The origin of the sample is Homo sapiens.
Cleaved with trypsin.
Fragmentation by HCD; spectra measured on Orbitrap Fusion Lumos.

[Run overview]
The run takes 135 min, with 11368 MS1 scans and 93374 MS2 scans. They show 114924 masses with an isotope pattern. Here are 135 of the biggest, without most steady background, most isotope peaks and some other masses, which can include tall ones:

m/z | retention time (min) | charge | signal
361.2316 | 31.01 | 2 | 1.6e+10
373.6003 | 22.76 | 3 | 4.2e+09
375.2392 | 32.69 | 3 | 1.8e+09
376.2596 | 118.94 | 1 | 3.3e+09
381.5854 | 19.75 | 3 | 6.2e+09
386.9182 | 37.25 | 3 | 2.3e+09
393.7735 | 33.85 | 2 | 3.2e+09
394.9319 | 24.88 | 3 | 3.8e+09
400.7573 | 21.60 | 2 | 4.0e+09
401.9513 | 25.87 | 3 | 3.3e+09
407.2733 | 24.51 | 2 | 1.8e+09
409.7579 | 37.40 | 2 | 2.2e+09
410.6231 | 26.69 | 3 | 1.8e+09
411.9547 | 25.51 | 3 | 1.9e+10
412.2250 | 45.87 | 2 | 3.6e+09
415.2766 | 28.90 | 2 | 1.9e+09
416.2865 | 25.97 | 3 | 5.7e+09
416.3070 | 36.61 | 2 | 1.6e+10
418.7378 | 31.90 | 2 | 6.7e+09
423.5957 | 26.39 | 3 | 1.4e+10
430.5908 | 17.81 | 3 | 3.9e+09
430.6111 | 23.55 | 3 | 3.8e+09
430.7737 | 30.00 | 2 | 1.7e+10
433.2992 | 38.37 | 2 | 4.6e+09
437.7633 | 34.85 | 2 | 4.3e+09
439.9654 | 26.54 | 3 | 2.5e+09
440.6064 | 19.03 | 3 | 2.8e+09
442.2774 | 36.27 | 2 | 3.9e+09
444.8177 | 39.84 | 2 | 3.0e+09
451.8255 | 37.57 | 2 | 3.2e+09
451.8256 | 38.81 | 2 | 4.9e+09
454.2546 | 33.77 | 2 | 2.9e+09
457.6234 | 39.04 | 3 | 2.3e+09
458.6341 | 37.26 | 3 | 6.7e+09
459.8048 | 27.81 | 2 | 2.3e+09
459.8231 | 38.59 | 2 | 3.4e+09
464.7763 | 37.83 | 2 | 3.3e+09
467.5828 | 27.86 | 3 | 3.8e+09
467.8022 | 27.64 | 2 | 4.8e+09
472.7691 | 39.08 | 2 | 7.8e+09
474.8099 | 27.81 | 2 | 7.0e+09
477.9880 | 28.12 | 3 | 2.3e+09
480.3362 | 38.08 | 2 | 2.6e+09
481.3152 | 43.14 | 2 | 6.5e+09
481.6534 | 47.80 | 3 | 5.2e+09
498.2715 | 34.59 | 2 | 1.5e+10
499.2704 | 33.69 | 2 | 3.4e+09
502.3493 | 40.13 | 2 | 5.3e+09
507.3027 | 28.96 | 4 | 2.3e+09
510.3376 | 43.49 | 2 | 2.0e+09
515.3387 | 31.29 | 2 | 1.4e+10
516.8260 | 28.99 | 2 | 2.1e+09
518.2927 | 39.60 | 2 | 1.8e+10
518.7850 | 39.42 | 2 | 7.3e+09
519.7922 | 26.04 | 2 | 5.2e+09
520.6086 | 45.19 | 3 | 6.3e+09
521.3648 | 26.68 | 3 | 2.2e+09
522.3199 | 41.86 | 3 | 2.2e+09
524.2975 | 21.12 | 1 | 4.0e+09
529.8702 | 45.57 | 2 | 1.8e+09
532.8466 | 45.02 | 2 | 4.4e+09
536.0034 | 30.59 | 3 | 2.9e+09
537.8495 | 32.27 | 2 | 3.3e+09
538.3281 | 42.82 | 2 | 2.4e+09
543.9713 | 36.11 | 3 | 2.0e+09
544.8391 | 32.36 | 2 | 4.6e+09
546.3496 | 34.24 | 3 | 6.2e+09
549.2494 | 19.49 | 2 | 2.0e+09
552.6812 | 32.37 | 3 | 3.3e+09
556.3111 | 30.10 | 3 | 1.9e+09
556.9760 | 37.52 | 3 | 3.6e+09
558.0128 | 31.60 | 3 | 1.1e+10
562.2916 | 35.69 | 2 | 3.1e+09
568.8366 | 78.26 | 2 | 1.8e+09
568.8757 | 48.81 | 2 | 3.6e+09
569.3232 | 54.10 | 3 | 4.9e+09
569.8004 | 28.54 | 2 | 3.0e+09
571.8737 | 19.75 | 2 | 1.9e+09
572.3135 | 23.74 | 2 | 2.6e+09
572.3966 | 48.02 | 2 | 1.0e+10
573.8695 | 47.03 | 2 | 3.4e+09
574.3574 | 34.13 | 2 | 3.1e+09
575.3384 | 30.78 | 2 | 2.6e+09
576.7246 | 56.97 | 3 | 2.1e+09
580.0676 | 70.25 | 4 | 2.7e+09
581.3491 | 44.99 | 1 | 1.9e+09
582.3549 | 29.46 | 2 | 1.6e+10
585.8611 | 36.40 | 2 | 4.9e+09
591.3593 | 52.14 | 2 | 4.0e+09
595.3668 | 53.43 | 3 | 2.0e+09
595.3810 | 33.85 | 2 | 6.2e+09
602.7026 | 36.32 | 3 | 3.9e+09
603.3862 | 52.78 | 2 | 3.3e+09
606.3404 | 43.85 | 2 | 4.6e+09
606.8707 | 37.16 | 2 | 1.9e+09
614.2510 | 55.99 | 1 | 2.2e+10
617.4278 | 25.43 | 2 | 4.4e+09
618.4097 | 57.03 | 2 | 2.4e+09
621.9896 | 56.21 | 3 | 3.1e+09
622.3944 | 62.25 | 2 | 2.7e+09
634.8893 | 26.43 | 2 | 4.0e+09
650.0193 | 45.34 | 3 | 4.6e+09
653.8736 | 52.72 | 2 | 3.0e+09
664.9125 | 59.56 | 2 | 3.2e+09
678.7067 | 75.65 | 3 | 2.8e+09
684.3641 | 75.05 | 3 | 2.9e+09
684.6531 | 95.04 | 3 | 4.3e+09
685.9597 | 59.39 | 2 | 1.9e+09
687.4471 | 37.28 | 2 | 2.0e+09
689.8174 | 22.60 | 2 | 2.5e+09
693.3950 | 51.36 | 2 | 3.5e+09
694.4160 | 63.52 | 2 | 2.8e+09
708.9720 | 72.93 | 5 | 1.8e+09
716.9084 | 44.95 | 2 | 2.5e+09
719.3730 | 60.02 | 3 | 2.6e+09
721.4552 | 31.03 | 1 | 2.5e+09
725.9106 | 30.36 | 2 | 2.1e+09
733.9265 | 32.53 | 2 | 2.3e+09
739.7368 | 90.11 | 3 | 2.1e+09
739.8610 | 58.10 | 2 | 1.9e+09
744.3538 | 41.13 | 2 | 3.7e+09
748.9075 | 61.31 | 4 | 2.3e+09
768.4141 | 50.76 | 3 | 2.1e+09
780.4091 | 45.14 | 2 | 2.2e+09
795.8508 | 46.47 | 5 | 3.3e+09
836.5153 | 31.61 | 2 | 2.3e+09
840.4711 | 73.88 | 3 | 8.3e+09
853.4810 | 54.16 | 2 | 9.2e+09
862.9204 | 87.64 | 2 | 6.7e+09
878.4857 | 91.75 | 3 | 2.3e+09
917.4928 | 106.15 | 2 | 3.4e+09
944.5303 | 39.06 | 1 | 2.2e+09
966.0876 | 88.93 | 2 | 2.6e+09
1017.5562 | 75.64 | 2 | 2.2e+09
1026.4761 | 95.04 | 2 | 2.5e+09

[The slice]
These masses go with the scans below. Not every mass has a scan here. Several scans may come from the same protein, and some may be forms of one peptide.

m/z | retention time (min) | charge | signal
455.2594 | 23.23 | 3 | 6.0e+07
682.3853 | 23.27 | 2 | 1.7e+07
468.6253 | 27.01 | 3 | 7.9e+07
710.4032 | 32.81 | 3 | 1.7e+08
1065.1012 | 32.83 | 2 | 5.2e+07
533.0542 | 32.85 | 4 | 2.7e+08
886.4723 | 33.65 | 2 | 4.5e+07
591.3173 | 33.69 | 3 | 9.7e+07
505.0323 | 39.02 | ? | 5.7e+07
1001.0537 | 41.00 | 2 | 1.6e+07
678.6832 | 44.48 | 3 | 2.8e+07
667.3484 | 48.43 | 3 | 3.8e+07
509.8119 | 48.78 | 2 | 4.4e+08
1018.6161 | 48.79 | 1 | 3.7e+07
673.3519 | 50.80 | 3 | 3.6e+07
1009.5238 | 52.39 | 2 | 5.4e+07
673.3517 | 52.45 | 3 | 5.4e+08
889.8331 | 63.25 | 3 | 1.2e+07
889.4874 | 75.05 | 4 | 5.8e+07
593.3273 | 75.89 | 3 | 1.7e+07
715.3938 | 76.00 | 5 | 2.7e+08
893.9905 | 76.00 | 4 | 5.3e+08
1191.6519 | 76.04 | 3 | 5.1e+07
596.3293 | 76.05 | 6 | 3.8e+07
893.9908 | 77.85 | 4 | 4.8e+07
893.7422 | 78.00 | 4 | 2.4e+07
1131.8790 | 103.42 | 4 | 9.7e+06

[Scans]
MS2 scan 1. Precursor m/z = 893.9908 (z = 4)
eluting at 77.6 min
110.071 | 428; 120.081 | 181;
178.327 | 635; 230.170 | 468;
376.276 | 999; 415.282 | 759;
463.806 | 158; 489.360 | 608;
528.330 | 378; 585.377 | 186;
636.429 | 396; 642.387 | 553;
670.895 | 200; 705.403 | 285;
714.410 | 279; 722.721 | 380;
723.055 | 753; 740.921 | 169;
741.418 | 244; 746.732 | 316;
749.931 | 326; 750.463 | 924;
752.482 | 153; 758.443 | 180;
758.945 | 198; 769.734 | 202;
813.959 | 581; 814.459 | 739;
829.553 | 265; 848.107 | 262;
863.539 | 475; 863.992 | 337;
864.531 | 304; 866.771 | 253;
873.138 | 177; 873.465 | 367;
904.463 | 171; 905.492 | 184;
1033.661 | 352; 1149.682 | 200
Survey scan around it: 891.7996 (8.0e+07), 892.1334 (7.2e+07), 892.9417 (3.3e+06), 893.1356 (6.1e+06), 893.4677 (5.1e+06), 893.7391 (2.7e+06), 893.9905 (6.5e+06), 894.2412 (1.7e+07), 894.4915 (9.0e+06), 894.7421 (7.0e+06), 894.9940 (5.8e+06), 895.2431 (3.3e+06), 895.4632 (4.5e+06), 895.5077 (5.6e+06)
Best hit: (+229.16)-K(+229.16)IEPELDGSAQVTSHDASTN(+0.98)GLINFIK(+229.16)
Probability: 0.90
Also possible: (+229.16)-K(+229.16)IEPELDGSAQ(+0.98)VTSHDASTNGLINFIK(+229.16) - 0.05
Localization is not certain.
Source protein: Glucose-6-phosphate isomerase (GPI, P06744)
Fragment assignments under the best match: y_1 376.276, b_3++ 415.282, b_16+++ 13C 723.055, b_11++ 13C 814.459, y_2 489.360, b_11++ 813.959, b_7++ 642.387, cleaved tag 230.170, imm(H) 110.071, y_3 636.429, b_16+++ 722.721, b_5++ 528.330, y_7 1033.661, b_10++ 749.931, b_9-H2O++ 705.403, b_9++ 714.410, b_3 829.553, b_10-NH3++ 741.418, b_8++ 670.895, imm(F) 120.081, b_10-H2O++ 740.921, b_4++ 463.806

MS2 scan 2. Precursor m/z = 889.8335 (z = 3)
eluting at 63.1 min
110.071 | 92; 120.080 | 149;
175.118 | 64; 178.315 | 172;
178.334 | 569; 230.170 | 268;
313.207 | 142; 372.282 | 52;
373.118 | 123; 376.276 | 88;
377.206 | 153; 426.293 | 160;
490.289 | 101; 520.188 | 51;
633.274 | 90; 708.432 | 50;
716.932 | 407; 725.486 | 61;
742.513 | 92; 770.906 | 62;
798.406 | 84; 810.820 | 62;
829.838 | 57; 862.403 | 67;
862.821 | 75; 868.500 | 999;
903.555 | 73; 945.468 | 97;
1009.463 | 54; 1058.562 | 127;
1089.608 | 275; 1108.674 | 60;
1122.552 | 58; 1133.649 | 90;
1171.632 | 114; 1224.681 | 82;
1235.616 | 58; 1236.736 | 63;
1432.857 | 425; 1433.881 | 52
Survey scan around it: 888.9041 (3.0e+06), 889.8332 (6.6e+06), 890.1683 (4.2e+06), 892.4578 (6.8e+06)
Best hit: (+229.16)-M(+15.99)IPC(+57.02)DFLIPVQTQHPIRK(+229.16)
Probability: 0.99
Source protein: Glucose-6-phosphate isomerase (GPI, P06744)
Fragment assignments: precursor-CH4SO+++ 868.500, y_10 1432.857, y_10++ 716.932, y_16++ 1089.608, cleaved tag 230.170, b_2-CH4SO 426.293, b_1 377.206, imm(F) 120.080, int PC(+57.02)D 373.118, b_8-CH4SO 1171.632, b_2 490.289, b_6-CH4SO 945.468, y_4 742.513, imm(H) 110.071, int PC(+57.02)DFL 633.274, y_1 376.276, b_5-CH4SO 798.406, y_13++ 903.555, b_5 862.403, y_8 1236.736, y_4-NH3 725.486, y_7 1108.674, b_7 1122.552, b_6 1009.463, int PC(+57.02)DF 520.188

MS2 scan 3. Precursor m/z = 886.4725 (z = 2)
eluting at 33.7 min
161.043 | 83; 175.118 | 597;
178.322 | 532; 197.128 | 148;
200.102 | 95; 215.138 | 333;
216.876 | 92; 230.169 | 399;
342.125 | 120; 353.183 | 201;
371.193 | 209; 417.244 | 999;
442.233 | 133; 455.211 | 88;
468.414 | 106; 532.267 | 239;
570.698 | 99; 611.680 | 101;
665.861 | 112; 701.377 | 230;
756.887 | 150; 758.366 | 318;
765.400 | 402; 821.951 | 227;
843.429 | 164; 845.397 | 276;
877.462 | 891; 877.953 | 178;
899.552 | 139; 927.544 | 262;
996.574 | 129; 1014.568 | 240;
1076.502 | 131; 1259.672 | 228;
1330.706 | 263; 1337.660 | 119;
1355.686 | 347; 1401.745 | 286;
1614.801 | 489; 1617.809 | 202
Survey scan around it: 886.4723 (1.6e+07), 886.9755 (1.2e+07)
Best hit: ELQAAGK(+229.16)SPEDLER
Probability: 0.99
Source protein: Glucose-6-phosphate isomerase (GPI, P06744)
Fragment assignments: y_3 417.244, precursor-H2O++ 877.462, y_1 175.118, y_12++ 765.400, cleaved tag 230.169, b_11 1355.686, a_2 215.138, y_6 758.366, y_11 1401.745, y_7 845.397, y_10 1330.706, b_7 927.544, b_8 1014.568, y_4 532.267, y_11++ 701.377, y_9 1259.672, y_13++ 821.951, b_3 371.193, b_3-H2O 353.183, precursor-NH3++ 877.953, y_12-NH3++ 756.887, a_7 899.552, b_4 442.233, b_8-H2O 996.574, y_10++ 665.861, int QA 200.102, int PEDL 455.211

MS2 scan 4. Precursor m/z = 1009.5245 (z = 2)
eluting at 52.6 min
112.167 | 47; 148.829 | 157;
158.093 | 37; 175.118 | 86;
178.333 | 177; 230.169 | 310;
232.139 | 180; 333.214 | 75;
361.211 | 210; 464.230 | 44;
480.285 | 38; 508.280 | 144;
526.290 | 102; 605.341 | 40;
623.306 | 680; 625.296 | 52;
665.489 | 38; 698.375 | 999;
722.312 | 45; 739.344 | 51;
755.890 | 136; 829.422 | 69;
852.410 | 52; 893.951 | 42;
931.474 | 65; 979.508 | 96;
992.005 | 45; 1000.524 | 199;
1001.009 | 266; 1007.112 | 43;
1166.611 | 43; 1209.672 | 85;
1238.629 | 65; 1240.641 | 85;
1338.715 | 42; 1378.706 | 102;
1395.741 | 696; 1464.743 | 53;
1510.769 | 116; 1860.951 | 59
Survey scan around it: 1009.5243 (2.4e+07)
Best hit: (+229.16)-MFN(+0.98)GEK(+229.16)INYTEGR
Probability: 0.99
Source protein: Glucose-6-phosphate isomerase (GPI, P06744)
Fragment assignments: y_10++ 698.375, y_10 1395.741, b_3 623.306, cleaved tag 230.169, precursor-NH3++ 1001.009, b_1 361.211, precursor-H2O++ 1000.524, y_2 232.139, b_2 508.280, y_11++ 755.890, y_11 1510.769, y_10-NH3 1378.706, y_1 175.118, y_8 1209.672, a_1 333.214, b_10++ 829.422, y_7 852.410, y_5 625.296, y_6 739.344, y_6-NH3 722.312, b_6 1166.611, y_9 1338.715, b_11++ 893.951, y_8++ 605.341, a_2 480.285, y_1-NH3 158.093

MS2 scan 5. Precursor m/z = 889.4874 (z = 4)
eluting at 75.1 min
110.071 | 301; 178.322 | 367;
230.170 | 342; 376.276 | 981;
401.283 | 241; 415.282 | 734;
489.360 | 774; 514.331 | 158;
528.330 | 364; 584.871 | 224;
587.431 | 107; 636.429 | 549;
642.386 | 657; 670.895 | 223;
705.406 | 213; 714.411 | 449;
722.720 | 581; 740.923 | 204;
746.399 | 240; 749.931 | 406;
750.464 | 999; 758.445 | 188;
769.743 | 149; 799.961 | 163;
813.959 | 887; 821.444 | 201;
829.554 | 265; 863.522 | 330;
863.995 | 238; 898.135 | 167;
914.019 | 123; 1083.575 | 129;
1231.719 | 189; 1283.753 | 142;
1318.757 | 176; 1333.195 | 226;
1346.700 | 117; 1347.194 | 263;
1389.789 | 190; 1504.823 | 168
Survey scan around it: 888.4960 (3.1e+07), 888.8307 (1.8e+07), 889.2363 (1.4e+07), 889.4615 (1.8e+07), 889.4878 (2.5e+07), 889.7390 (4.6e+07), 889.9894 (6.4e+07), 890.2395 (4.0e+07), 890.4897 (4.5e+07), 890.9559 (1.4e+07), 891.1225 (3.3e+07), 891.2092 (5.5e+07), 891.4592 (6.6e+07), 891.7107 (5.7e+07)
Against scan 1, this peptide measures about 18.01 Da lighter. The peaks in common include that scan's b_8++, b_9++, b_10++, b_11++, b_16+++, y_1, y_2 and y_3.
Best hit: (+229.16)-K(+229.16)IEPELDGSAQVTSHDASTN(-17.03)GLINFIK(+229.16)
Probability: 0.70
Source protein: Glucose-6-phosphate isomerase (GPI, P06744), if the peptide is right
Fragment assignments: y_1 376.276, b_11++ 813.959, y_2 489.360, b_3++ 415.282, b_7++ 642.386, b_16+++ 722.720, y_3 636.429, b_9++ 714.411, b_10++ 749.931, b_5++ 528.330, cleaved tag 230.170, imm(H) 110.071, b_3 829.554, b_22++ 13C 1347.194, b_17+++ 746.399, b_6++ 584.871, b_8++ 670.895, b_9-H2O++ 705.406, b_10-H2O++ 740.923, y_13++ 821.444, y_11 1389.789, y_9 1231.719, y_10 1318.757, y_12 1504.823, b_22+++ 898.135, b_7 1283.753, b_16++ 1083.575, b_13++ 914.019, b_22++ 1346.700, b_1 587.431

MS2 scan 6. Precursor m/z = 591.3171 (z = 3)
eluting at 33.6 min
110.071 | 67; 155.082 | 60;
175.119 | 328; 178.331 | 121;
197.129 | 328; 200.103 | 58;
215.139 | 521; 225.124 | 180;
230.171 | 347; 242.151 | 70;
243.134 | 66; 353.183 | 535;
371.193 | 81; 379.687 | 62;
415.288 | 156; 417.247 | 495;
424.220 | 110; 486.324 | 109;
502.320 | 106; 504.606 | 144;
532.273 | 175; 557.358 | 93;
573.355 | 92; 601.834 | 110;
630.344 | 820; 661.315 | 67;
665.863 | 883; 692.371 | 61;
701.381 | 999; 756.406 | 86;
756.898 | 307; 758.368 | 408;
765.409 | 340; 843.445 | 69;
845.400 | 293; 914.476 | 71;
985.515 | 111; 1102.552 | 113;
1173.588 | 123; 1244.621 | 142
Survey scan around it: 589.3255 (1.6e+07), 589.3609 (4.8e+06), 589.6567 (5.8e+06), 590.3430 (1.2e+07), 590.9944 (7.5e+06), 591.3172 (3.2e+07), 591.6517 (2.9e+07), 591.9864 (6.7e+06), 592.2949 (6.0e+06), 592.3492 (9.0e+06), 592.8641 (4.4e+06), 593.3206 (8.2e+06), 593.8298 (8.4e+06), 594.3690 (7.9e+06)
Same neutral mass as scan 3, in a different charge state and at about the same time. Recurring here: scan 3's y_1, y_3, y_4, y_6, y_7, y_10++, y_11++ and y_12++.
Best hit: ELQAAGK(+229.16)SPEDLER
Probability: 0.99
Source protein: Glucose-6-phosphate isomerase (GPI, P06744)
Fragment assignments: y_11++ 701.381, y_10++ 665.863, y_9++ 630.344, b_3-H2O 353.183, a_2 215.139, y_3 417.247, y_6 758.368, cleaved tag 230.171, y_12++ 765.409, y_1 175.119, y_12-NH3++ 756.898, y_7 845.400, b_2-H2O 225.124, y_4 532.273, int GK(+229.16) 415.288, b_4-H2O 424.220, y_8++ 601.834, int AGK(+229.16) 486.324, int GK(+229.16)S 502.320, int AAGK(+229.16) 557.358, int AGK(+229.16)S 573.355, y_12-H2O++ 756.406, b_3 371.193, int LQ 242.151, y_5 661.315, b_2 243.134, y_6++ 379.687, y_11-H2O++ 692.371, int QA 200.103

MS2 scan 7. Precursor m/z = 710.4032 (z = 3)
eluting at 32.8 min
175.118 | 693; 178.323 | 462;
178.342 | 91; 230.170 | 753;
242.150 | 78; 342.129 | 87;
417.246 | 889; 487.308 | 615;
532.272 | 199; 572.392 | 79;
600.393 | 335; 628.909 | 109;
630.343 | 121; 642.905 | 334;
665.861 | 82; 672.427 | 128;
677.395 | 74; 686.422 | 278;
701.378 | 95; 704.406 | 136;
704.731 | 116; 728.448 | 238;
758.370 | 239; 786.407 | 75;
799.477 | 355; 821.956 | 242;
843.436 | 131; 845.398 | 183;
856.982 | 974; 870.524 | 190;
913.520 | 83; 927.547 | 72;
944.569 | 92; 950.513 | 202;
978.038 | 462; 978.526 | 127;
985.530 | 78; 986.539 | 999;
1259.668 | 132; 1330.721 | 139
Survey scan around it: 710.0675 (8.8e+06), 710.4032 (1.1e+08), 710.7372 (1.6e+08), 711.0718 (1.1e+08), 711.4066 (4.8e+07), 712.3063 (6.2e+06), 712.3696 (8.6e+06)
Against scan 3, the neutral mass is about 357.26 Da heavier. Recurring here: scan 3's y_4, y_6, y_7, y_9, y_10, y_10++, y_11++ and y_13++. Shifted by that mass: that scan's b_3 to 728.448 (b_4 here), b_4 to 799.477 (b_5 here).
Best hit: K(+229.16)ELQAAGK(+229.16)SPEDLER
Probability: 0.95
Source protein: Glucose-6-phosphate isomerase (GPI, P06744)
Fragment assignments: b_12++ 856.982, y_3 417.246, cleaved tag 230.170, y_1 175.118, b_2 487.308, b_14++ 978.038, b_5 799.477, b_3 600.393, b_8++ 642.905, b_9++ 686.422, y_13++ 821.956, y_6 758.370, b_4 728.448, y_4 532.272, b_6 870.524, y_7 845.398, y_10 1330.721, precursor-H2O+++ 704.406, y_9 1259.668, y_9++ 630.343, precursor-NH3+++ 704.731, y_11++ 701.378, int PED 342.129, b_13++ 913.520, y_10++ 665.861, a_3 572.392, int LQ 242.150, b_7 927.547

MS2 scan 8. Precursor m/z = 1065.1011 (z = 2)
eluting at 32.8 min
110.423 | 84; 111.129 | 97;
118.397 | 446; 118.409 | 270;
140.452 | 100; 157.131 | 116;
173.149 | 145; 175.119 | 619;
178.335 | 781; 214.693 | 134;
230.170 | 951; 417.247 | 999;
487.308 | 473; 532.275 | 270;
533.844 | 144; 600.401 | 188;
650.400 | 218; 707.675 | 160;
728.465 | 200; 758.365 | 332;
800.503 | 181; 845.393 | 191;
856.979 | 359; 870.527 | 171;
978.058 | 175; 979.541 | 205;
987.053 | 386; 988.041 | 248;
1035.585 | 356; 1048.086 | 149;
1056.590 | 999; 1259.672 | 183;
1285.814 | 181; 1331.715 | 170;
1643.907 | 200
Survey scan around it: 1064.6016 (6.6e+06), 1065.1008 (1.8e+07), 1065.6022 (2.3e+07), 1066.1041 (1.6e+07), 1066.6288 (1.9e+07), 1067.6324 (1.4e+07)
The same neutral mass as scan 7, in a different charge state and at about the same time. The peaks in common include scan 7's b_12++, b_14++, y_1, y_3, y_4, y_6, y_7 and y_9.
Best hit: K(+229.16)ELQAAGK(+229.16)SPEDLER
Probability: 0.55
Also possible: (+229.16)-KELQAAGK(+229.16)SPEDLER - 0.35
Localization is not certain.
Source protein: Glucose-6-phosphate isomerase (GPI, P06744)
Fragment assignments under the best match: y_3 417.247, precursor-NH3++ 1056.590, cleaved tag 230.170, y_1 175.119, b_2 487.308, b_12++ 856.979, y_6 758.365, y_4 532.275, y_7 845.393, b_3 600.401, y_9 1259.672, b_14++ 978.058, b_6 870.527

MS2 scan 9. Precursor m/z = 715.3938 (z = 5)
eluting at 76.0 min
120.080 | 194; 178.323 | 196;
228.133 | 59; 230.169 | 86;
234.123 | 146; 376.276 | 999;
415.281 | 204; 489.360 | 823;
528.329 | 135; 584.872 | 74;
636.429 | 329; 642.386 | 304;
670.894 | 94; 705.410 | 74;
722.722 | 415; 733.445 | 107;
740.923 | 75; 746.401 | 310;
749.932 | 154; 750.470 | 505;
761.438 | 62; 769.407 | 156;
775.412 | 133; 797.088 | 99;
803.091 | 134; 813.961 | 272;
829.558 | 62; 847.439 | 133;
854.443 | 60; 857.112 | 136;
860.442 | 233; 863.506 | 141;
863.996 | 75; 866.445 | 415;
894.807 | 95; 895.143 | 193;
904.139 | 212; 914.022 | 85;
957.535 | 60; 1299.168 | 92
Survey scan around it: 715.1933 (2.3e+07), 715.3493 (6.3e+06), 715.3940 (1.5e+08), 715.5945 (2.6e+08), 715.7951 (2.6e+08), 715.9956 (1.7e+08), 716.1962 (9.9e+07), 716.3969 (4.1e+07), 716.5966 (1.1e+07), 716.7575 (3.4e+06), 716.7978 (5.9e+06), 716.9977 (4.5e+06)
The same neutral mass as scan 1, in a different charge state, but 2 min earlier. Recurring here: that scan's b_7++, b_8++, b_10++, b_11++, b_16+++, y_1, y_2 and y_3.
Best hit: (+229.16)-K(+229.16)IEPELDGSAQVTSHDASTN(+0.98)GLINFIK(+229.16)
Probability: 0.75
Source protein: Glucose-6-phosphate isomerase (GPI, P06744), if the peptide is right
Fragment assignments: y_1 376.276, y_2 489.360, y_4 750.470, b_16+++ 722.722, b_21+++ 866.445, y_3 636.429, b_17+++ 746.401, b_7++ 642.386, b_11++ 813.961, b_22+++ 904.139, b_3++ 415.281, imm(F) 120.080, b_10++ 749.932, b_12++ 863.506, b_5++ 528.329, b_18+++ 775.412, b_20+++ 847.439, y_4-NH3 733.445, b_8++ 670.894, b_21++ 1299.168, cleaved tag 230.169, b_13++ 914.022, b_10-H2O++ 740.923, b_9-H2O++ 705.410, b_6++ 584.872, b_3 829.558, b_14++ 957.535, int QV 228.133

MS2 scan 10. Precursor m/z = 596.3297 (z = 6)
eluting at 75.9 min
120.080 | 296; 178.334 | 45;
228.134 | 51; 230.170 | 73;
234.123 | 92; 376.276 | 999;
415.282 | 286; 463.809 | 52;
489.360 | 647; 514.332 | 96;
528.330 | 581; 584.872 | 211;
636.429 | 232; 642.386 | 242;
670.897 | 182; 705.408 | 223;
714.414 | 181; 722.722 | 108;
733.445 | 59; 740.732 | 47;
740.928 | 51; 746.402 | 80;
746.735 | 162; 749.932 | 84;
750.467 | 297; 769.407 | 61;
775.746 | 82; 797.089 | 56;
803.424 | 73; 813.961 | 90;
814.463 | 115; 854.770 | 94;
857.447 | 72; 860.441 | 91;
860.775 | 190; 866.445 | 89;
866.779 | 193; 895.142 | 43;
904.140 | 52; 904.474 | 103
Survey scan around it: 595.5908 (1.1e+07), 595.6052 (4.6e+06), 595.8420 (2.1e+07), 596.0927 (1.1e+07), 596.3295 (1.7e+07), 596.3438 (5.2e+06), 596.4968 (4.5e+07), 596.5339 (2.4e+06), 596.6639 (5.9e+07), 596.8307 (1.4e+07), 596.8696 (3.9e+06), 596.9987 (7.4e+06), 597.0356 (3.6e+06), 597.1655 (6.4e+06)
The same neutral mass as scan 1, in a different charge state, but 2 min earlier. Recurring here: that scan's b_8++, b_9++, b_10++, b_11++, b_16+++, y_1, y_2 and y_3.
Best hit: (+229.16)-K(+229.16)IEPELDGSAQVTSHDASTN(+0.98)GLINFIK(+229.16)
Probability: 0.95
Source protein: Glucose-6-phosphate isomerase (GPI, P06744)
Fragment assignments: y_1 376.276, y_2 489.360, b_5++ 528.330, y_4 750.467, imm(F) 120.080, b_3++ 415.282, b_7++ 642.386, y_3 636.429, b_9-H2O++ 705.408, b_6++ 584.872, b_21+++ 13C 866.779, b_8++ 670.897, b_9++ 714.414, b_17+++ 13C 746.735, b_11++ 13C 814.463, b_16+++ 722.722, b_22+++ 13C 904.474, b_11++ 813.961, b_21+++ 866.445, b_10++ 749.932, b_17+++ 746.402, cleaved tag 230.170, y_4-NH3 733.445, b_22+++ 904.140, b_4++ 463.809, int QV 228.134, b_10-H2O++ 740.928

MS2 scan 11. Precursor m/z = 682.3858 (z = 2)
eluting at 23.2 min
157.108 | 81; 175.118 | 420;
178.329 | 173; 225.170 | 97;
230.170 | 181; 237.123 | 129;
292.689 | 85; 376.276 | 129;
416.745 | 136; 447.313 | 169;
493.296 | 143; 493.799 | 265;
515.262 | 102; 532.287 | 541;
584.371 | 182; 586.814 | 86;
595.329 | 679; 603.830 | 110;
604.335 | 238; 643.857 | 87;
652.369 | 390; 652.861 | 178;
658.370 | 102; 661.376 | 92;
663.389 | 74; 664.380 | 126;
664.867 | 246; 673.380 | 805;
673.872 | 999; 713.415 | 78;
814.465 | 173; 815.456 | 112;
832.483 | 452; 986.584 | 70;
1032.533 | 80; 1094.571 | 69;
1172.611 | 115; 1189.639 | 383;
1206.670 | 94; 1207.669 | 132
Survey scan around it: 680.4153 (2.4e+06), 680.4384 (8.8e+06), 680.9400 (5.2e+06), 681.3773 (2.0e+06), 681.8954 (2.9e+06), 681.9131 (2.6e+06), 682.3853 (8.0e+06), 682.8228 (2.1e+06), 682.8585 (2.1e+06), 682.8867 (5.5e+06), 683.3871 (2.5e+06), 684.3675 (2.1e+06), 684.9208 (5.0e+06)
Best hit: RLFDANK(+229.16)DR
Probability: 0.98
Source protein: Glucose-6-phosphate isomerase (GPI, P06744)
Fragment assignments: precursor-NH3++ 673.872, precursor-H2O++ 673.380, b_8++ 595.329, b_4 532.287, y_5 832.483, y_1 175.118, y_8++ 604.335, cleaved tag 230.170, y_5-H2O 814.465, y_5++ 416.745, y_8 1207.669, y_5-NH3 815.456, int DANK(+229.16) 658.370, b_4-NH3 515.262, b_8-NH3++ 586.814, y_1-H2O 157.108, y_7 1094.571

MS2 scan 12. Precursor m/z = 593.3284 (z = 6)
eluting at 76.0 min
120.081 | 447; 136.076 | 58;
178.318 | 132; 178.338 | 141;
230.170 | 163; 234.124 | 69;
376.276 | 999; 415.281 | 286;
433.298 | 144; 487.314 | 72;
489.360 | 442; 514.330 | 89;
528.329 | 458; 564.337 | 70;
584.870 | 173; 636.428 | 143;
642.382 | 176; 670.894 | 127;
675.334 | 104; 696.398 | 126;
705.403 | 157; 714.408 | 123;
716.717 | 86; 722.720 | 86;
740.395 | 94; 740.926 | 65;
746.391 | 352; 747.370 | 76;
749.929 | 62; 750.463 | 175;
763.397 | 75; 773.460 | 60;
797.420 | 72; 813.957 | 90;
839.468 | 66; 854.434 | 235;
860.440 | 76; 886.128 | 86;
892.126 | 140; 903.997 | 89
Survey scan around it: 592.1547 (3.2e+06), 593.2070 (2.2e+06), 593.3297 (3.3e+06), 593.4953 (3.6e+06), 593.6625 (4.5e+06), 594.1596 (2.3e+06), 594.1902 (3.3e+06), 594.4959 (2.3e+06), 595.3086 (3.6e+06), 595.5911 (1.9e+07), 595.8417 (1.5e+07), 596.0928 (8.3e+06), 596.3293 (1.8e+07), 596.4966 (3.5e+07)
Against scan 1, this peptide measures about 18.01 Da lighter. The peaks in common include that scan's b_8++, b_9++, b_10++, b_11++, b_16+++, y_1, y_2 and y_3.
Best hit: (+229.16)-K(+229.16)IEPELDGSAQVTSHDASTN(-17.03)GLINFIK(+229.16)
Probability: 0.55
Source protein: Glucose-6-phosphate isomerase (GPI, P06744), if the peptide is right
Fragment assignments: y_1 376.276, b_5++ 528.329, imm(F) 120.081, y_2 489.360, b_17+++ 746.391, b_3++ 415.281, b_7++ 642.382, b_6++ 584.870, cleaved tag 230.170, b_9-H2O++ 705.403, y_3 636.428, b_8++ 670.894, b_9++ 714.408, b_11++ 813.957, b_16+++ 722.720, b_21+++ 860.440, b_10-H2O++ 740.926, b_10++ 749.929

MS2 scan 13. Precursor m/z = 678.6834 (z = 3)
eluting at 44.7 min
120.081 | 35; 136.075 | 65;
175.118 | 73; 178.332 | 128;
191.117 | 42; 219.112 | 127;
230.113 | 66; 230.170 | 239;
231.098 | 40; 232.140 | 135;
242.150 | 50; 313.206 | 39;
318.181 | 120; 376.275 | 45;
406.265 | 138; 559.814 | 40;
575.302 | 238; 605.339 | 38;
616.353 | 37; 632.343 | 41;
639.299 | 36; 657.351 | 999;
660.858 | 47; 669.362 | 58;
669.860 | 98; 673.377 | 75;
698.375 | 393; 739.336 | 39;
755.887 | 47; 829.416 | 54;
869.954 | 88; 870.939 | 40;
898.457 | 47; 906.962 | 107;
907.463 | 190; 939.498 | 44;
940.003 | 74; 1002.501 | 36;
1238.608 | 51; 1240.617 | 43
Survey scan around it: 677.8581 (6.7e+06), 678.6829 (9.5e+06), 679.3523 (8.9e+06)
Compared with scan 4, the neutral mass is about 15.99 Da heavier. Recurring here: that scan's y_1, y_2, y_6, y_8++, y_10++ and y_11++. Shifted by that mass: that scan's b_3 to 639.299.
Best hit: (+229.16)-M(+15.99)FN(+0.98)GEK(+229.16)INYTEGR
Probability: 0.99
Source protein: Glucose-6-phosphate isomerase (GPI, P06744)
Fragment assignments: precursor-CH4SO+++ 657.351, y_10++ 698.375, cleaved tag 230.170, b_3-CH4SO 575.302, y_2 232.140, y_9++ 669.860, y_1 175.118, imm(Y) 136.075, y_12++ 829.416, y_11++ 755.887, y_9-H2O++ 660.858, y_6 739.336, y_8++ 605.339, b_3 639.299, imm(F) 120.081

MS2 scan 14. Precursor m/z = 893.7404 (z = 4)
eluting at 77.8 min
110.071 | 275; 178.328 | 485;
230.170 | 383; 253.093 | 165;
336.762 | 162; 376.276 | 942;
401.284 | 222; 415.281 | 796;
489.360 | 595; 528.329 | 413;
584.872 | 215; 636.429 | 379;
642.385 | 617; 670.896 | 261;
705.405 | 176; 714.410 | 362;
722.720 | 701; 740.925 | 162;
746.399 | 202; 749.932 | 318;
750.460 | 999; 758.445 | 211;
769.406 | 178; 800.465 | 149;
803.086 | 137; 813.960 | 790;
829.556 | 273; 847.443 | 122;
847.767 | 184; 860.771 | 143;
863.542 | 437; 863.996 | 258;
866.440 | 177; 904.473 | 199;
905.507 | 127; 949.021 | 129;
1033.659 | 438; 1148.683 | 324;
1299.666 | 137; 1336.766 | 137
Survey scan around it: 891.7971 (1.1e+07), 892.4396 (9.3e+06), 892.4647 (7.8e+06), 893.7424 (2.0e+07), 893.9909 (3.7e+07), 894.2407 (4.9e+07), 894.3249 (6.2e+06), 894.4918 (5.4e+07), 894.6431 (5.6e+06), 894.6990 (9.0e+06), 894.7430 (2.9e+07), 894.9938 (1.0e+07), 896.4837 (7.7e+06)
Compared with scan 1, this peptide measures about 1.00 Da lighter. The peaks in common include that scan's b_9++, b_10++, b_11++, b_16+++, y_1, y_2, y_3 and y_7.
Best hit: (+229.16)-K(+229.16)IEPELDGSAQVTSHDASTNGLINFIK(+229.16)
Probability: 0.99
Source protein: Glucose-6-phosphate isomerase (GPI, P06744)
Fragment assignments: y_1 376.276, b_3++ 415.281, b_11++ 813.960, b_16+++ 722.720, b_7++ 642.385, y_2 489.360, y_7 1033.659, b_5++ 528.329, cleaved tag 230.170, y_3 636.429, b_9++ 714.410, b_10++ 749.932, imm(H) 110.071, b_3 829.556, b_8++ 670.896, b_6++ 584.872, b_17+++ 746.399, b_9-H2O++ 705.405, int HD 253.093, b_10-H2O++ 740.925, b_14-NH3++ 949.021, b_13-NH3++ 905.507

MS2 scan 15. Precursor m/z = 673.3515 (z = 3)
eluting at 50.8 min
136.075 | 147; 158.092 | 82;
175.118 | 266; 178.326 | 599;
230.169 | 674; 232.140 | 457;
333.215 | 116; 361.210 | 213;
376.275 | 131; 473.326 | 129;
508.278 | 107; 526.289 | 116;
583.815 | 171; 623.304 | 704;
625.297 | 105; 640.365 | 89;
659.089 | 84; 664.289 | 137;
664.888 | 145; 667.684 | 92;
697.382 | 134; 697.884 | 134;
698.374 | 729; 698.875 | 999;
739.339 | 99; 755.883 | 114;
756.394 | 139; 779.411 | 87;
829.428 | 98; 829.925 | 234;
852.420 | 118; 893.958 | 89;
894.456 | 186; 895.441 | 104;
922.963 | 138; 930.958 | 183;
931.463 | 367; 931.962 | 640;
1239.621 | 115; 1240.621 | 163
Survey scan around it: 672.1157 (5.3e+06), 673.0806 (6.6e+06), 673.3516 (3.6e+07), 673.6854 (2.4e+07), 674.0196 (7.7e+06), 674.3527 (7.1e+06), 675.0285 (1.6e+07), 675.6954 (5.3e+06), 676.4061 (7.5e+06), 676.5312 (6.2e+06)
Same neutral mass as scan 4, at another charge, but 2 min earlier. Shared peaks include that scan's b_11++, y_1, y_2, y_5, y_6, y_7, y_10++ and y_11++.
Best hit: (+229.16)-MFN(+0.98)GEK(+229.16)INYTEGR
Probability: 0.99
Source protein: Glucose-6-phosphate isomerase (GPI, P06744)
Fragment assignments: y_10++ 13C 698.875, y_10++ 698.374, b_3 623.304, cleaved tag 230.169, y_2 232.140, y_1 175.118, b_1 361.210, b_11++ 13C 894.456, b_6++ 583.815, imm(Y) 136.075, b_8++ 13C 697.884, b_8++ 697.382, y_7 852.420, a_1 333.215, y_11++ 755.883, b_2 508.278, y_5 625.297, y_6 739.339, b_10++ 829.428, precursor-NH3+++ 667.684, b_7++ 640.365, b_11++ 893.958, y_1-NH3 158.092

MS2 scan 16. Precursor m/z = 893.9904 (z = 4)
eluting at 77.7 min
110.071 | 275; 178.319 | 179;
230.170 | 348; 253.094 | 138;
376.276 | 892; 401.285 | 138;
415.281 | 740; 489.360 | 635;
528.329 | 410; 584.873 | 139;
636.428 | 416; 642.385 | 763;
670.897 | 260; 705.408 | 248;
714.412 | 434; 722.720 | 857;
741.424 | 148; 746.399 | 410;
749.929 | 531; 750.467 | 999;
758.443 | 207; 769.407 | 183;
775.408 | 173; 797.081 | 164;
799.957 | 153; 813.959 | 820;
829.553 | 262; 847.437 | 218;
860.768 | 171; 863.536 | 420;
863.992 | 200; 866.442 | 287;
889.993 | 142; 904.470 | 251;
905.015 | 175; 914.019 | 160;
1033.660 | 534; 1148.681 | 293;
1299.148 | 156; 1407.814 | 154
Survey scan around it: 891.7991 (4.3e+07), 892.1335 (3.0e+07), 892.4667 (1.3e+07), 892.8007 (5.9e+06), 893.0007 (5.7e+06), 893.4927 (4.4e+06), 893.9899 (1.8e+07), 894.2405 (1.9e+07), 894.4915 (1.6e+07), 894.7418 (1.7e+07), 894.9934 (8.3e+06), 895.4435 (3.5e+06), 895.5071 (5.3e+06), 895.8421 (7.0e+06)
The same precursor as scan 1 and at about the same time. Recurring here: scan 1's b_9++, b_10++, b_11++, b_16+++, y_1, y_2, y_3 and y_7.
Best hit: (+229.16)-K(+229.16)IEPELDGSAQVTSHDASTN(+0.98)GLINFIK(+229.16)
Probability: 0.98
Source protein: Glucose-6-phosphate isomerase (GPI, P06744)
Fragment assignments: y_4 750.467, y_1 376.276, b_16+++ 722.720, b_11++ 813.959, b_7++ 642.385, b_3++ 415.281, y_2 489.360, y_7 1033.660, b_10++ 749.929, b_9++ 714.412, y_3 636.428, b_5++ 528.329, b_17+++ 746.399, cleaved tag 230.170, y_8 1148.681, b_21+++ 866.442, imm(H) 110.071, b_3 829.553, b_8++ 670.897, b_9-H2O++ 705.408, b_20+++ 847.437, b_13-H2O++ 905.015, b_18+++ 775.408, b_13++ 914.019, b_21++ 1299.148, y_11 1407.814, b_10-NH3++ 741.424, b_6++ 584.873, int HD 253.094

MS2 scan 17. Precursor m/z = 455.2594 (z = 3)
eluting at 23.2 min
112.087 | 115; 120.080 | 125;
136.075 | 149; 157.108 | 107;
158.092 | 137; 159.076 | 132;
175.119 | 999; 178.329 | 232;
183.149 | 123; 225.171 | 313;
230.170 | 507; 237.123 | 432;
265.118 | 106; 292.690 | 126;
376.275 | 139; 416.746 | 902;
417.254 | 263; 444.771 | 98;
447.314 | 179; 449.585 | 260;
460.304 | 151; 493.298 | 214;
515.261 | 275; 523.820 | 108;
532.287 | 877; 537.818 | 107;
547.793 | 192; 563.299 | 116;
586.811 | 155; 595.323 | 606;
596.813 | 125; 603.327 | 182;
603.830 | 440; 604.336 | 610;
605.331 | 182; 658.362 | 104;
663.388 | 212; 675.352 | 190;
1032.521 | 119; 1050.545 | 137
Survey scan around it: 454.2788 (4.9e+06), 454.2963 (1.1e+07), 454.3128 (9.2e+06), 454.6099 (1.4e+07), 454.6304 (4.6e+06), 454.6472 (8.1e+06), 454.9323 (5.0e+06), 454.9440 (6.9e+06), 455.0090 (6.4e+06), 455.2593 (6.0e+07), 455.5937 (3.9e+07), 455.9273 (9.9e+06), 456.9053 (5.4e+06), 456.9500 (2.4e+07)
Same neutral mass as scan 11, at another charge and at about the same time. Shared peaks include scan 11's b_4, b_8++, y_1, y_5++ and y_8++.
Best hit: RLFDANK(+229.16)DR
Probability: 0.99
Source protein: Glucose-6-phosphate isomerase (GPI, P06744)
Fragment assignments: y_1 175.119, y_5++ 416.746, b_4 532.287, y_8++ 604.336, b_8++ 595.323, cleaved tag 230.170, b_4-NH3 515.261, precursor-NH3+++ 449.585, y_7++ 547.793, b_5 603.327, b_8-NH3++ 586.811, y_1-NH3 158.092, imm(F) 120.080, imm(R-NH3) 112.087, y_1-H2O 157.108, b_7++ 537.818

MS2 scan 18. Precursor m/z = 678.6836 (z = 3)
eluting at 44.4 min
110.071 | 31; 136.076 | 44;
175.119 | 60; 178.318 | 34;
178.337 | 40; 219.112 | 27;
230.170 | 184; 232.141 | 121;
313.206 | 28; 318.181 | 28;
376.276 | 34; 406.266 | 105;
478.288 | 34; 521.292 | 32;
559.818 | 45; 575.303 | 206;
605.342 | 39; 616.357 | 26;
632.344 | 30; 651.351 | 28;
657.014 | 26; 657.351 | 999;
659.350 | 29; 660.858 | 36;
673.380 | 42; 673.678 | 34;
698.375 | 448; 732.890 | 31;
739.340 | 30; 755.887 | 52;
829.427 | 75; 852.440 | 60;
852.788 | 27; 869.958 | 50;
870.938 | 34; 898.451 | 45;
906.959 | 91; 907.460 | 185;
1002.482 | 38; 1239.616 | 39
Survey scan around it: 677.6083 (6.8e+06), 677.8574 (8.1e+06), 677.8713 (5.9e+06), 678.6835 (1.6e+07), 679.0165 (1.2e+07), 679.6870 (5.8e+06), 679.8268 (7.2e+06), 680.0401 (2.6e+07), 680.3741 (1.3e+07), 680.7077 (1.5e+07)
Same precursor as scan 13 and at about the same time. Shared peaks include that scan's y_1, y_2, y_6, y_8++, y_10++, y_11++ and y_12++.
Best hit: (+229.16)-M(+15.99)FN(+0.98)GEK(+229.16)INYTEGR
Probability: 0.98
Source protein: Glucose-6-phosphate isomerase (GPI, P06744)
Fragment assignments: precursor-CH4SO+++ 657.351, y_10++ 698.375, b_3-CH4SO 575.303, cleaved tag 230.170, y_2 232.141, y_12++ 829.427, y_1 175.119, y_11++ 755.887, imm(Y) 136.076, y_8++ 605.342, y_9-H2O++ 660.858, y_6 739.340

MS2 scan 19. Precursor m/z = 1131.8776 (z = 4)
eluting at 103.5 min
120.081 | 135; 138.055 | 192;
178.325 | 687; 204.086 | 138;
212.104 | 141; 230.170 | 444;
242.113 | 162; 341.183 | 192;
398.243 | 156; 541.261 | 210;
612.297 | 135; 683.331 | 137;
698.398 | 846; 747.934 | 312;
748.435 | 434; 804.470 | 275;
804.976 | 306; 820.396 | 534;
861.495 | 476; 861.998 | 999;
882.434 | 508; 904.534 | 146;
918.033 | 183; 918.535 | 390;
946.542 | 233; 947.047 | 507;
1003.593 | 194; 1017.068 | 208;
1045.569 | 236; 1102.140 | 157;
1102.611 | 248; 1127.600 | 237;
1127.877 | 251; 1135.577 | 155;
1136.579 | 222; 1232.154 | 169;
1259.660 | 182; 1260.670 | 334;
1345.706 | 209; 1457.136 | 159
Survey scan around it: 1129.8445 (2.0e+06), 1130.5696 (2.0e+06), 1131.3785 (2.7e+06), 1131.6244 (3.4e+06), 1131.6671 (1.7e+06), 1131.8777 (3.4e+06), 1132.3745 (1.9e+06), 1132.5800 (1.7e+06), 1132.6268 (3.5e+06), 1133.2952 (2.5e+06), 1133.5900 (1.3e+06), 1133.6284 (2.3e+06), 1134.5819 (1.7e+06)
Best hit: (+229.16)-GYTGK(+229.16)TITDVINIGIGGSDLGPLMVTEALK(+229.16)PYSSGGPR as its M+2 isotope
Probability: 0.60
Source protein: Glucose-6-phosphate isomerase (GPI, P06744), if the peptide is right
Fragment assignments: b_12++ 13C 861.998, b_9++ 698.398, y_8 820.396, b_14++ 13C 947.047, b_12++ 861.495, cleaved tag 230.170, b_10++ 13C 748.435, b_13++ 13C 918.535, b_10++ 747.934, b_11++ 13C 804.976, b_11++ 804.470, b_14++ 946.542, b_13++ 918.033, y_23++ 1259.660, int GGP 212.104

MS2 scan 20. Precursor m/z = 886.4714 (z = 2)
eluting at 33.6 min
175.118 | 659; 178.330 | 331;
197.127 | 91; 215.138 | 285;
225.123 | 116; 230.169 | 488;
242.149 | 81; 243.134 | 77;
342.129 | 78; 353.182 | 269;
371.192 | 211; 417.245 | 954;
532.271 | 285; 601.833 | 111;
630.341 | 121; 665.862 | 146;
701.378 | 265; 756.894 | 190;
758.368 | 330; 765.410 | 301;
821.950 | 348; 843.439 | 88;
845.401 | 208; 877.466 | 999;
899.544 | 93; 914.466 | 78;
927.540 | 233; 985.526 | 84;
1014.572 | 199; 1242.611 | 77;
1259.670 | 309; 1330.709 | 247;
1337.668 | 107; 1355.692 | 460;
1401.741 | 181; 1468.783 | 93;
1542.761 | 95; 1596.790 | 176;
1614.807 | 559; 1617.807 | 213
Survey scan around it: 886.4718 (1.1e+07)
The same neutral mass as scan 6, at another charge and at about the same time. Recurring here: scan 6's y_4, y_6, y_7, y_8++, y_9++, y_10++, y_11++ and y_12++.
Best hit: ELQAAGK(+229.16)SPEDLER
Probability: 0.99
Source protein: Glucose-6-phosphate isomerase (GPI, P06744)
Fragment assignments: precursor-H2O++ 877.466, y_3 417.245, y_1 175.118, cleaved tag 230.169, b_11 1355.692, y_13++ 821.950, y_6 758.368, y_9 1259.670, y_12++ 765.410, y_4 532.271, a_2 215.138, b_3-H2O 353.182, y_11++ 701.378, y_10 1330.709, b_7 927.540, b_3 371.192, y_7 845.401, b_8 1014.572, y_12-NH3++ 756.894, y_11 1401.741, y_10++ 665.862, y_9++ 630.341, b_2-H2O 225.123, y_8++ 601.833, b_11-H2O 1337.668, a_7 899.544, b_12 1468.783, int LQ 242.149, int PED 342.129, b_2 243.134

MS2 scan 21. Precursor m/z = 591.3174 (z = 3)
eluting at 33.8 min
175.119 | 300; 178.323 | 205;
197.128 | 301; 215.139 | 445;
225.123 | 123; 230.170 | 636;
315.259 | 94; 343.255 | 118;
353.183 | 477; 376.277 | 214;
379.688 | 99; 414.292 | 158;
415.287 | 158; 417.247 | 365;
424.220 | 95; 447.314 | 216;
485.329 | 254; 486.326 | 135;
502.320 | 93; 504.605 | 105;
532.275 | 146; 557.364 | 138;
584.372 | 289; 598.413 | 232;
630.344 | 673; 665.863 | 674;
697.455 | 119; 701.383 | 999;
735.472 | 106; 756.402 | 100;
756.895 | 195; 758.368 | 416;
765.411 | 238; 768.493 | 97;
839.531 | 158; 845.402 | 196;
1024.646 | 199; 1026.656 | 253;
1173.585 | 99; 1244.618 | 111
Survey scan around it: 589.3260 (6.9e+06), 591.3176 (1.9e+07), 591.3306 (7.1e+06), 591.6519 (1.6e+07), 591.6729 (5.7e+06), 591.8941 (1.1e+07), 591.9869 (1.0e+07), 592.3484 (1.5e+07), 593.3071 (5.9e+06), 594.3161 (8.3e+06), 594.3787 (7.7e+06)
Same neutral mass as scan 3, at another charge and at about the same time. Recurring here: scan 3's y_1, y_3, y_4, y_6, y_7, y_10++, y_11++ and y_12++.
Best hit: ELQAAGK(+229.16)SPEDLER
Probability: 0.99
Source protein: Glucose-6-phosphate isomerase (GPI, P06744)
Fragment assignments: y_11++ 701.383, y_10++ 665.863, y_9++ 630.344, cleaved tag 230.170, b_3-H2O 353.183, a_2 215.139, y_6 758.368, y_3 417.247, y_1 175.119, y_12++ 765.411, y_7 845.402, y_12-NH3++ 756.895, int GK(+229.16) 415.287, y_4 532.275, int AAGK(+229.16) 557.364, int AGK(+229.16) 486.326, b_2-H2O 225.123, y_12-H2O++ 756.402, y_6++ 379.688, b_4-H2O 424.220, int GK(+229.16)S 502.320

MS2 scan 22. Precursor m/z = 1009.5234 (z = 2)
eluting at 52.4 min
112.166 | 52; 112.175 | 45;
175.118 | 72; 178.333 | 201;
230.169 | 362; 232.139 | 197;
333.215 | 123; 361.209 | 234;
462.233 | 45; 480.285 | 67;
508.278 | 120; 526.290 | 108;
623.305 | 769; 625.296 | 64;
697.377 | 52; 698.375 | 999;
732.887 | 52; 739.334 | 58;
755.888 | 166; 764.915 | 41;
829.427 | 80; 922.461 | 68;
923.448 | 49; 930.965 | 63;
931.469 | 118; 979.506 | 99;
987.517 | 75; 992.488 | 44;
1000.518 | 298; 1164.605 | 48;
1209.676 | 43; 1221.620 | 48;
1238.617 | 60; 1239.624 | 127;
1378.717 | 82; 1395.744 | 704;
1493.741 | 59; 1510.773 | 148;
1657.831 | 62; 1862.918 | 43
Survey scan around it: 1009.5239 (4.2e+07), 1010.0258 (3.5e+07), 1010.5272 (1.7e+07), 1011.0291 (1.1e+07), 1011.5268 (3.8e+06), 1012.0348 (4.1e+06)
The same neutral mass as scan 15, at another charge, but 2 min later. Recurring here: that scan's b_8++, b_10++, y_1, y_2, y_5, y_6, y_10++ and y_11++.
Best hit: (+229.16)-MFN(+0.98)GEK(+229.16)INYTEGR
Probability: 0.99
Source protein: Glucose-6-phosphate isomerase (GPI, P06744)
Fragment assignments: y_10++ 698.375, b_3 623.305, y_10 1395.744, cleaved tag 230.169, precursor-H2O++ 1000.518, b_1 361.209, y_2 232.139, y_11++ 755.888, y_11 1510.773, a_1 333.215, b_2 508.278, y_10-NH3 1378.717, b_10++ 829.427, y_1 175.118, b_12++ 922.461, a_2 480.285, y_5 625.296, y_12 1657.831, y_11-NH3 1493.741, y_6 739.334, b_8++ 697.377, y_4 462.233, y_8 1209.676

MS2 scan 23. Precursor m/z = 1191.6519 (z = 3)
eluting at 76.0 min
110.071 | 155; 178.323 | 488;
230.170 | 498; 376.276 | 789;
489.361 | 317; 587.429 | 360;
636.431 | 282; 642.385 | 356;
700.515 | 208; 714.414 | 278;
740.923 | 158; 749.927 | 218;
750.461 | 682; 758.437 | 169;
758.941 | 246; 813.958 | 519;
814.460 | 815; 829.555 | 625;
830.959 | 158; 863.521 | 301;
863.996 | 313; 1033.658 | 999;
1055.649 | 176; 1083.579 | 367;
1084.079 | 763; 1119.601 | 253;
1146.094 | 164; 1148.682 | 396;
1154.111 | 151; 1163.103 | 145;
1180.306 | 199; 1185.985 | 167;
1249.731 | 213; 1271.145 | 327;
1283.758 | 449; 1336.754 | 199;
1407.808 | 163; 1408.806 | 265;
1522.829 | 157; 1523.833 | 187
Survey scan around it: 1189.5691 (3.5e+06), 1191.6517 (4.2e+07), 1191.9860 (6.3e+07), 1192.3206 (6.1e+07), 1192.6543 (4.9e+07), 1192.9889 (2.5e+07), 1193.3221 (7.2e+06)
Same neutral mass as scan 1, in a different charge state, but 2 min earlier. Shared peaks include that scan's b_7++, b_9++, b_10++, b_11++, y_1, y_2, y_3 and y_7.
Best hit: (+229.16)-K(+229.16)IEPELDGSAQVTSHDASTN(+0.98)GLINFIK(+229.16)
Probability: 0.98
Source protein: Glucose-6-phosphate isomerase (GPI, P06744)
Fragment assignments: y_7 1033.658, b_11++ 13C 814.460, y_1 376.276, b_16++ 13C 1084.079, y_4 750.461, b_3 829.555, b_11++ 813.958, cleaved tag 230.170, b_7 1283.758, y_8 1148.682, b_16++ 1083.579, b_1 587.429, b_7++ 642.385, y_2 489.361, y_3 636.431, b_9++ 714.414, y_11 13C 1408.806, b_10++ 749.927, y_9 1249.731, b_2 700.515, y_10 1336.754, y_12 13C 1523.833, b_5 1055.649, precursor-NH3+++ 1185.985, y_11 1407.808, b_10-H2O++ 740.923, y_12 1522.829, imm(H) 110.071, b_18-NH3++ 1154.111

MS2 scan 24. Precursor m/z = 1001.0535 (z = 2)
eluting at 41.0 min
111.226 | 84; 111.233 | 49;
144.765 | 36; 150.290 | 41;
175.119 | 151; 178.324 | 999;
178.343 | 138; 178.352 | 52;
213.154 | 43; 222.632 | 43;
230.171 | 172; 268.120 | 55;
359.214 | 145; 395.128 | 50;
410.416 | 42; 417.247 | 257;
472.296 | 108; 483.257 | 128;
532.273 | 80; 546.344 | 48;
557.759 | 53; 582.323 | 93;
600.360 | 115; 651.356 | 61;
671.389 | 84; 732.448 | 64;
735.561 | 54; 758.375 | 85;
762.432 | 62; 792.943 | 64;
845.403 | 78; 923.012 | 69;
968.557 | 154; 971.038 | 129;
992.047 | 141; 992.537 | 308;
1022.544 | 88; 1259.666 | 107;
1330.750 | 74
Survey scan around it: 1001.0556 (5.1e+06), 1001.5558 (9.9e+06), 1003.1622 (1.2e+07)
Compared with scan 3, this peptide measures about 229.16 Da heavier. Shared peaks include that scan's y_1, y_3, y_4, y_6, y_7 and y_9. Shifted by that mass: scan 3's b_3 to 600.360, b_4 to 671.389.
Best hit: (+229.16)-ELQAAGK(+229.16)SPEDLER
Probability: 0.99
Source protein: Glucose-6-phosphate isomerase (GPI, P06744)
Fragment assignments: precursor-NH3++ 992.537, y_3 417.247, cleaved tag 230.171, y_1 175.119, b_1 359.214, precursor-H2O++ 992.047, b_3 600.360, b_2 472.296, y_9 1259.666, y_6 758.375, b_4 671.389, y_4 532.273, y_7 845.403, b_11++ 792.943

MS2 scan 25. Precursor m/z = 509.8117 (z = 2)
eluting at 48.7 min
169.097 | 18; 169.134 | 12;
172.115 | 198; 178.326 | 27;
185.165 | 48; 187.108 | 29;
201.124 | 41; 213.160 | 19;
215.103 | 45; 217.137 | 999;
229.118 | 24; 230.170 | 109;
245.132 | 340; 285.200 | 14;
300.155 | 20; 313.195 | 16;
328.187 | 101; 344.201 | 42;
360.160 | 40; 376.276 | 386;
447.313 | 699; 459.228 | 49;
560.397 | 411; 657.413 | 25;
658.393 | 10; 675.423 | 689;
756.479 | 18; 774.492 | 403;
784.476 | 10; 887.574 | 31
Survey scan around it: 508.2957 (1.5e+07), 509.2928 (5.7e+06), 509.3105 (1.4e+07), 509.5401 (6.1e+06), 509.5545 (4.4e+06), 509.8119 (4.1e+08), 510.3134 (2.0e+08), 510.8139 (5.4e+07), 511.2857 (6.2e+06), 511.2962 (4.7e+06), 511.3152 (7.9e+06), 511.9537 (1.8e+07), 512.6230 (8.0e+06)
Best hit: MLVDLAK(+229.16)
Probability: 0.99
Source protein: Glucose-6-phosphate isomerase (GPI, P06744)
Fragment assignments: a_2 217.137, y_2 447.313, y_4 675.423, y_3 560.397, y_5 774.492, y_1 376.276, b_2 245.132, cleaved tag 230.170, int LVD 328.187, b_4 459.228, int LV-CO 185.165, int VD 215.103, b_3 344.201, int DL-CO 201.124, y_6 887.574, int VD-CO 187.108, y_4-H2O 657.413, int DL 229.118, int DLA 300.155, int LV 213.160, y_5-H2O 756.479, y_4-NH3 658.393

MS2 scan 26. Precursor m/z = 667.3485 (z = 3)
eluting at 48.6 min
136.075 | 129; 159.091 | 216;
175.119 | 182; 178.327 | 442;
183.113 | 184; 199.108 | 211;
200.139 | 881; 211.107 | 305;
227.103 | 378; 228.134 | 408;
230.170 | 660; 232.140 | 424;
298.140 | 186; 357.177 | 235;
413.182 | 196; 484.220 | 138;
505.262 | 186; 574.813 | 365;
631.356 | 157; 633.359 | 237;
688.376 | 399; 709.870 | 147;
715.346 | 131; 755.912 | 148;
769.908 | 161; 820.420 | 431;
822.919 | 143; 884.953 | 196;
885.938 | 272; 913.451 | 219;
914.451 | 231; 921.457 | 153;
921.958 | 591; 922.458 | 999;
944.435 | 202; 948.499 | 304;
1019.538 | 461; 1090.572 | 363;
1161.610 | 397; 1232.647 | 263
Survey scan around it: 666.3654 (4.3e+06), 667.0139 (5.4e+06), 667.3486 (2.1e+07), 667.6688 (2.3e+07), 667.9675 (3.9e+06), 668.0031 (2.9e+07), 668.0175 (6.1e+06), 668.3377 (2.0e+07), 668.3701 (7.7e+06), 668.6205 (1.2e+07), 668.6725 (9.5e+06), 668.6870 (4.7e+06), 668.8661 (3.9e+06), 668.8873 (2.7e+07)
Against scan 22, the neutral mass is about 18.01 Da lighter. Recurring here: that scan's y_1 and y_2. Moved by the same mass, divided by the ion's charge: scan 22's b_8++ to 688.376.
Best hit: (+229.16)-MFN(-17.03)GEK(+229.16)INYTEGR
Probability: 0.65
Source protein: Glucose-6-phosphate isomerase (GPI, P06744), if the peptide is right
Fragment assignments: cleaved tag 230.170, y_2 232.140, b_8++ 688.376, b_6++ 574.813, b_11++ 884.953, y_1 175.119, b_9++ 769.908, b_7++ 631.356, imm(Y) 136.075

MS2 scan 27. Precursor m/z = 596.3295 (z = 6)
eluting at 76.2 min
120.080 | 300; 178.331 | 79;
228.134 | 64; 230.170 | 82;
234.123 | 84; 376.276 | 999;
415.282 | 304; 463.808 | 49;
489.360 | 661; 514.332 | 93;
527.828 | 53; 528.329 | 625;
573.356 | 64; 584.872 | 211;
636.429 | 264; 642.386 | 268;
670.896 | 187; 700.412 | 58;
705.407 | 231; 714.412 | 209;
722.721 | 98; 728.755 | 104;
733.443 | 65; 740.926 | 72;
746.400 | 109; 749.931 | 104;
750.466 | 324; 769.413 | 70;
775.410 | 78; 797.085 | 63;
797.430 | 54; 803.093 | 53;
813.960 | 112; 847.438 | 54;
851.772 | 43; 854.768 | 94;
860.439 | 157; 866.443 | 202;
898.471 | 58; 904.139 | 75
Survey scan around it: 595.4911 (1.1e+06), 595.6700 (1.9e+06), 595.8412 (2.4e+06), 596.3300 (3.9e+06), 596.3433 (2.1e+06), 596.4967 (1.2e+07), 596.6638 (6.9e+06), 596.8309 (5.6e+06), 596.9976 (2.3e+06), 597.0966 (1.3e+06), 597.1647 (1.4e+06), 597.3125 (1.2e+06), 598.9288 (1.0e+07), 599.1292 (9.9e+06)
Same neutral mass as scan 23, at another charge and at about the same time. Shared peaks include scan 23's b_7++, b_9++, b_10++, b_11++, y_1, y_2, y_3 and y_4.
Best hit: (+229.16)-K(+229.16)IEPELDGSAQVTSHDASTN(+0.98)GLINFIK(+229.16)
Probability: 0.95
Source protein: Glucose-6-phosphate isomerase (GPI, P06744)
Fragment assignments: y_1 376.276, y_2 489.360, b_5++ 528.329, y_4 750.466, b_3++ 415.282, imm(F) 120.080, b_7++ 642.386, y_3 636.429, b_9-H2O++ 705.407, b_6++ 584.872, b_9++ 714.412, b_21+++ 866.443, b_8++ 670.896, b_11++ 813.960, b_17+++ 746.400, b_10++ 749.931, b_16+++ 722.721, cleaved tag 230.170, b_18+++ 775.410, b_22+++ 904.139, b_10-H2O++ 740.926, y_4-NH3 733.443, int QV 228.134, b_20+++ 847.438, b_4++ 463.808

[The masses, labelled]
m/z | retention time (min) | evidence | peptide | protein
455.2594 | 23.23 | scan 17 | RLFDANK(+229.16)DR | GPI
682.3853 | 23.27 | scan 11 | RLFDANK(+229.16)DR | GPI
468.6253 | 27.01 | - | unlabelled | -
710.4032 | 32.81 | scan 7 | K(+229.16)ELQAAGK(+229.16)SPEDLER | GPI
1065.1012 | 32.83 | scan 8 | K(+229.16)ELQAAGK(+229.16)SPEDLER (site uncertain) | GPI
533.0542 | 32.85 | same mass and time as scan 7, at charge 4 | K(+229.16)ELQAAGK(+229.16)SPEDLER | GPI
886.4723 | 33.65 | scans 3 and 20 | ELQAAGK(+229.16)SPEDLER | GPI
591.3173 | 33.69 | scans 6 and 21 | ELQAAGK(+229.16)SPEDLER | GPI
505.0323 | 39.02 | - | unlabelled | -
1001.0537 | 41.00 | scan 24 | (+229.16)-ELQAAGK(+229.16)SPEDLER | GPI
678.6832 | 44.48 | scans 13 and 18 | (+229.16)-M(+15.99)FN(+0.98)GEK(+229.16)INYTEGR | GPI
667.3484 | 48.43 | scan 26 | (+229.16)-MFN(-17.03)GEK(+229.16)INYTEGR (uncertain) | GPI, if the peptide is right
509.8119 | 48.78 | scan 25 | MLVDLAK(+229.16) | GPI
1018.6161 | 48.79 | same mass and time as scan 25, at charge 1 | MLVDLAK(+229.16) | GPI
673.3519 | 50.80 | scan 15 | (+229.16)-MFN(+0.98)GEK(+229.16)INYTEGR | GPI
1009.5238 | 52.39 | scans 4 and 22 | (+229.16)-MFN(+0.98)GEK(+229.16)INYTEGR | GPI
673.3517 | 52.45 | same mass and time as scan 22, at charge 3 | (+229.16)-MFN(+0.98)GEK(+229.16)INYTEGR | GPI
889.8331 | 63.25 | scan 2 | (+229.16)-M(+15.99)IPC(+57.02)DFLIPVQTQHPIRK(+229.16) | GPI
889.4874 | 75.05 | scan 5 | (+229.16)-K(+229.16)IEPELDGSAQVTSHDASTN(-17.03)GLINFIK(+229.16) (uncertain) | GPI, if the peptide is right
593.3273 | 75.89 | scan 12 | (+229.16)-K(+229.16)IEPELDGSAQVTSHDASTN(-17.03)GLINFIK(+229.16) (uncertain) | GPI, if the peptide is right
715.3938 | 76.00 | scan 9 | (+229.16)-K(+229.16)IEPELDGSAQVTSHDASTN(+0.98)GLINFIK(+229.16) (uncertain) | GPI, if the peptide is right
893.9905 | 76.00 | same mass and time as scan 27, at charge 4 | (+229.16)-K(+229.16)IEPELDGSAQVTSHDASTN(+0.98)GLINFIK(+229.16) | GPI
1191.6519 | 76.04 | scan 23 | (+229.16)-K(+229.16)IEPELDGSAQVTSHDASTN(+0.98)GLINFIK(+229.16) | GPI
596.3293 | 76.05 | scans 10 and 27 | (+229.16)-K(+229.16)IEPELDGSAQVTSHDASTN(+0.98)GLINFIK(+229.16) | GPI
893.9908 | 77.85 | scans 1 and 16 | (+229.16)-K(+229.16)IEPELDGSAQVTSHDASTN(+0.98)GLINFIK(+229.16) | GPI
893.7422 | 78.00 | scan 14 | (+229.16)-K(+229.16)IEPELDGSAQVTSHDASTNGLINFIK(+229.16) | GPI
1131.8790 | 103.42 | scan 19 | (+229.16)-GYTGK(+229.16)TITDVINIGIGGSDLGPLMVTEALK(+229.16)PYSSGGPR as its M+2 isotope (uncertain) | GPI, if the peptide is right

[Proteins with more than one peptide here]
- Scans 1, 2, 3, 4, 6, 7, 8, 10, 11, 13, 14, 15, 16, 17, 18, 20, 21, 22, 23, 24, 25 and 27: 7 peptides of Glucose-6-phosphate isomerase (GPI, P06744). These scans cover residues 28-36, 67-73, 84-96, 401-418, 447-461 and 524-550 of its 558 residues. Scans 5, 9, 12, 19 and 26 may belong here too.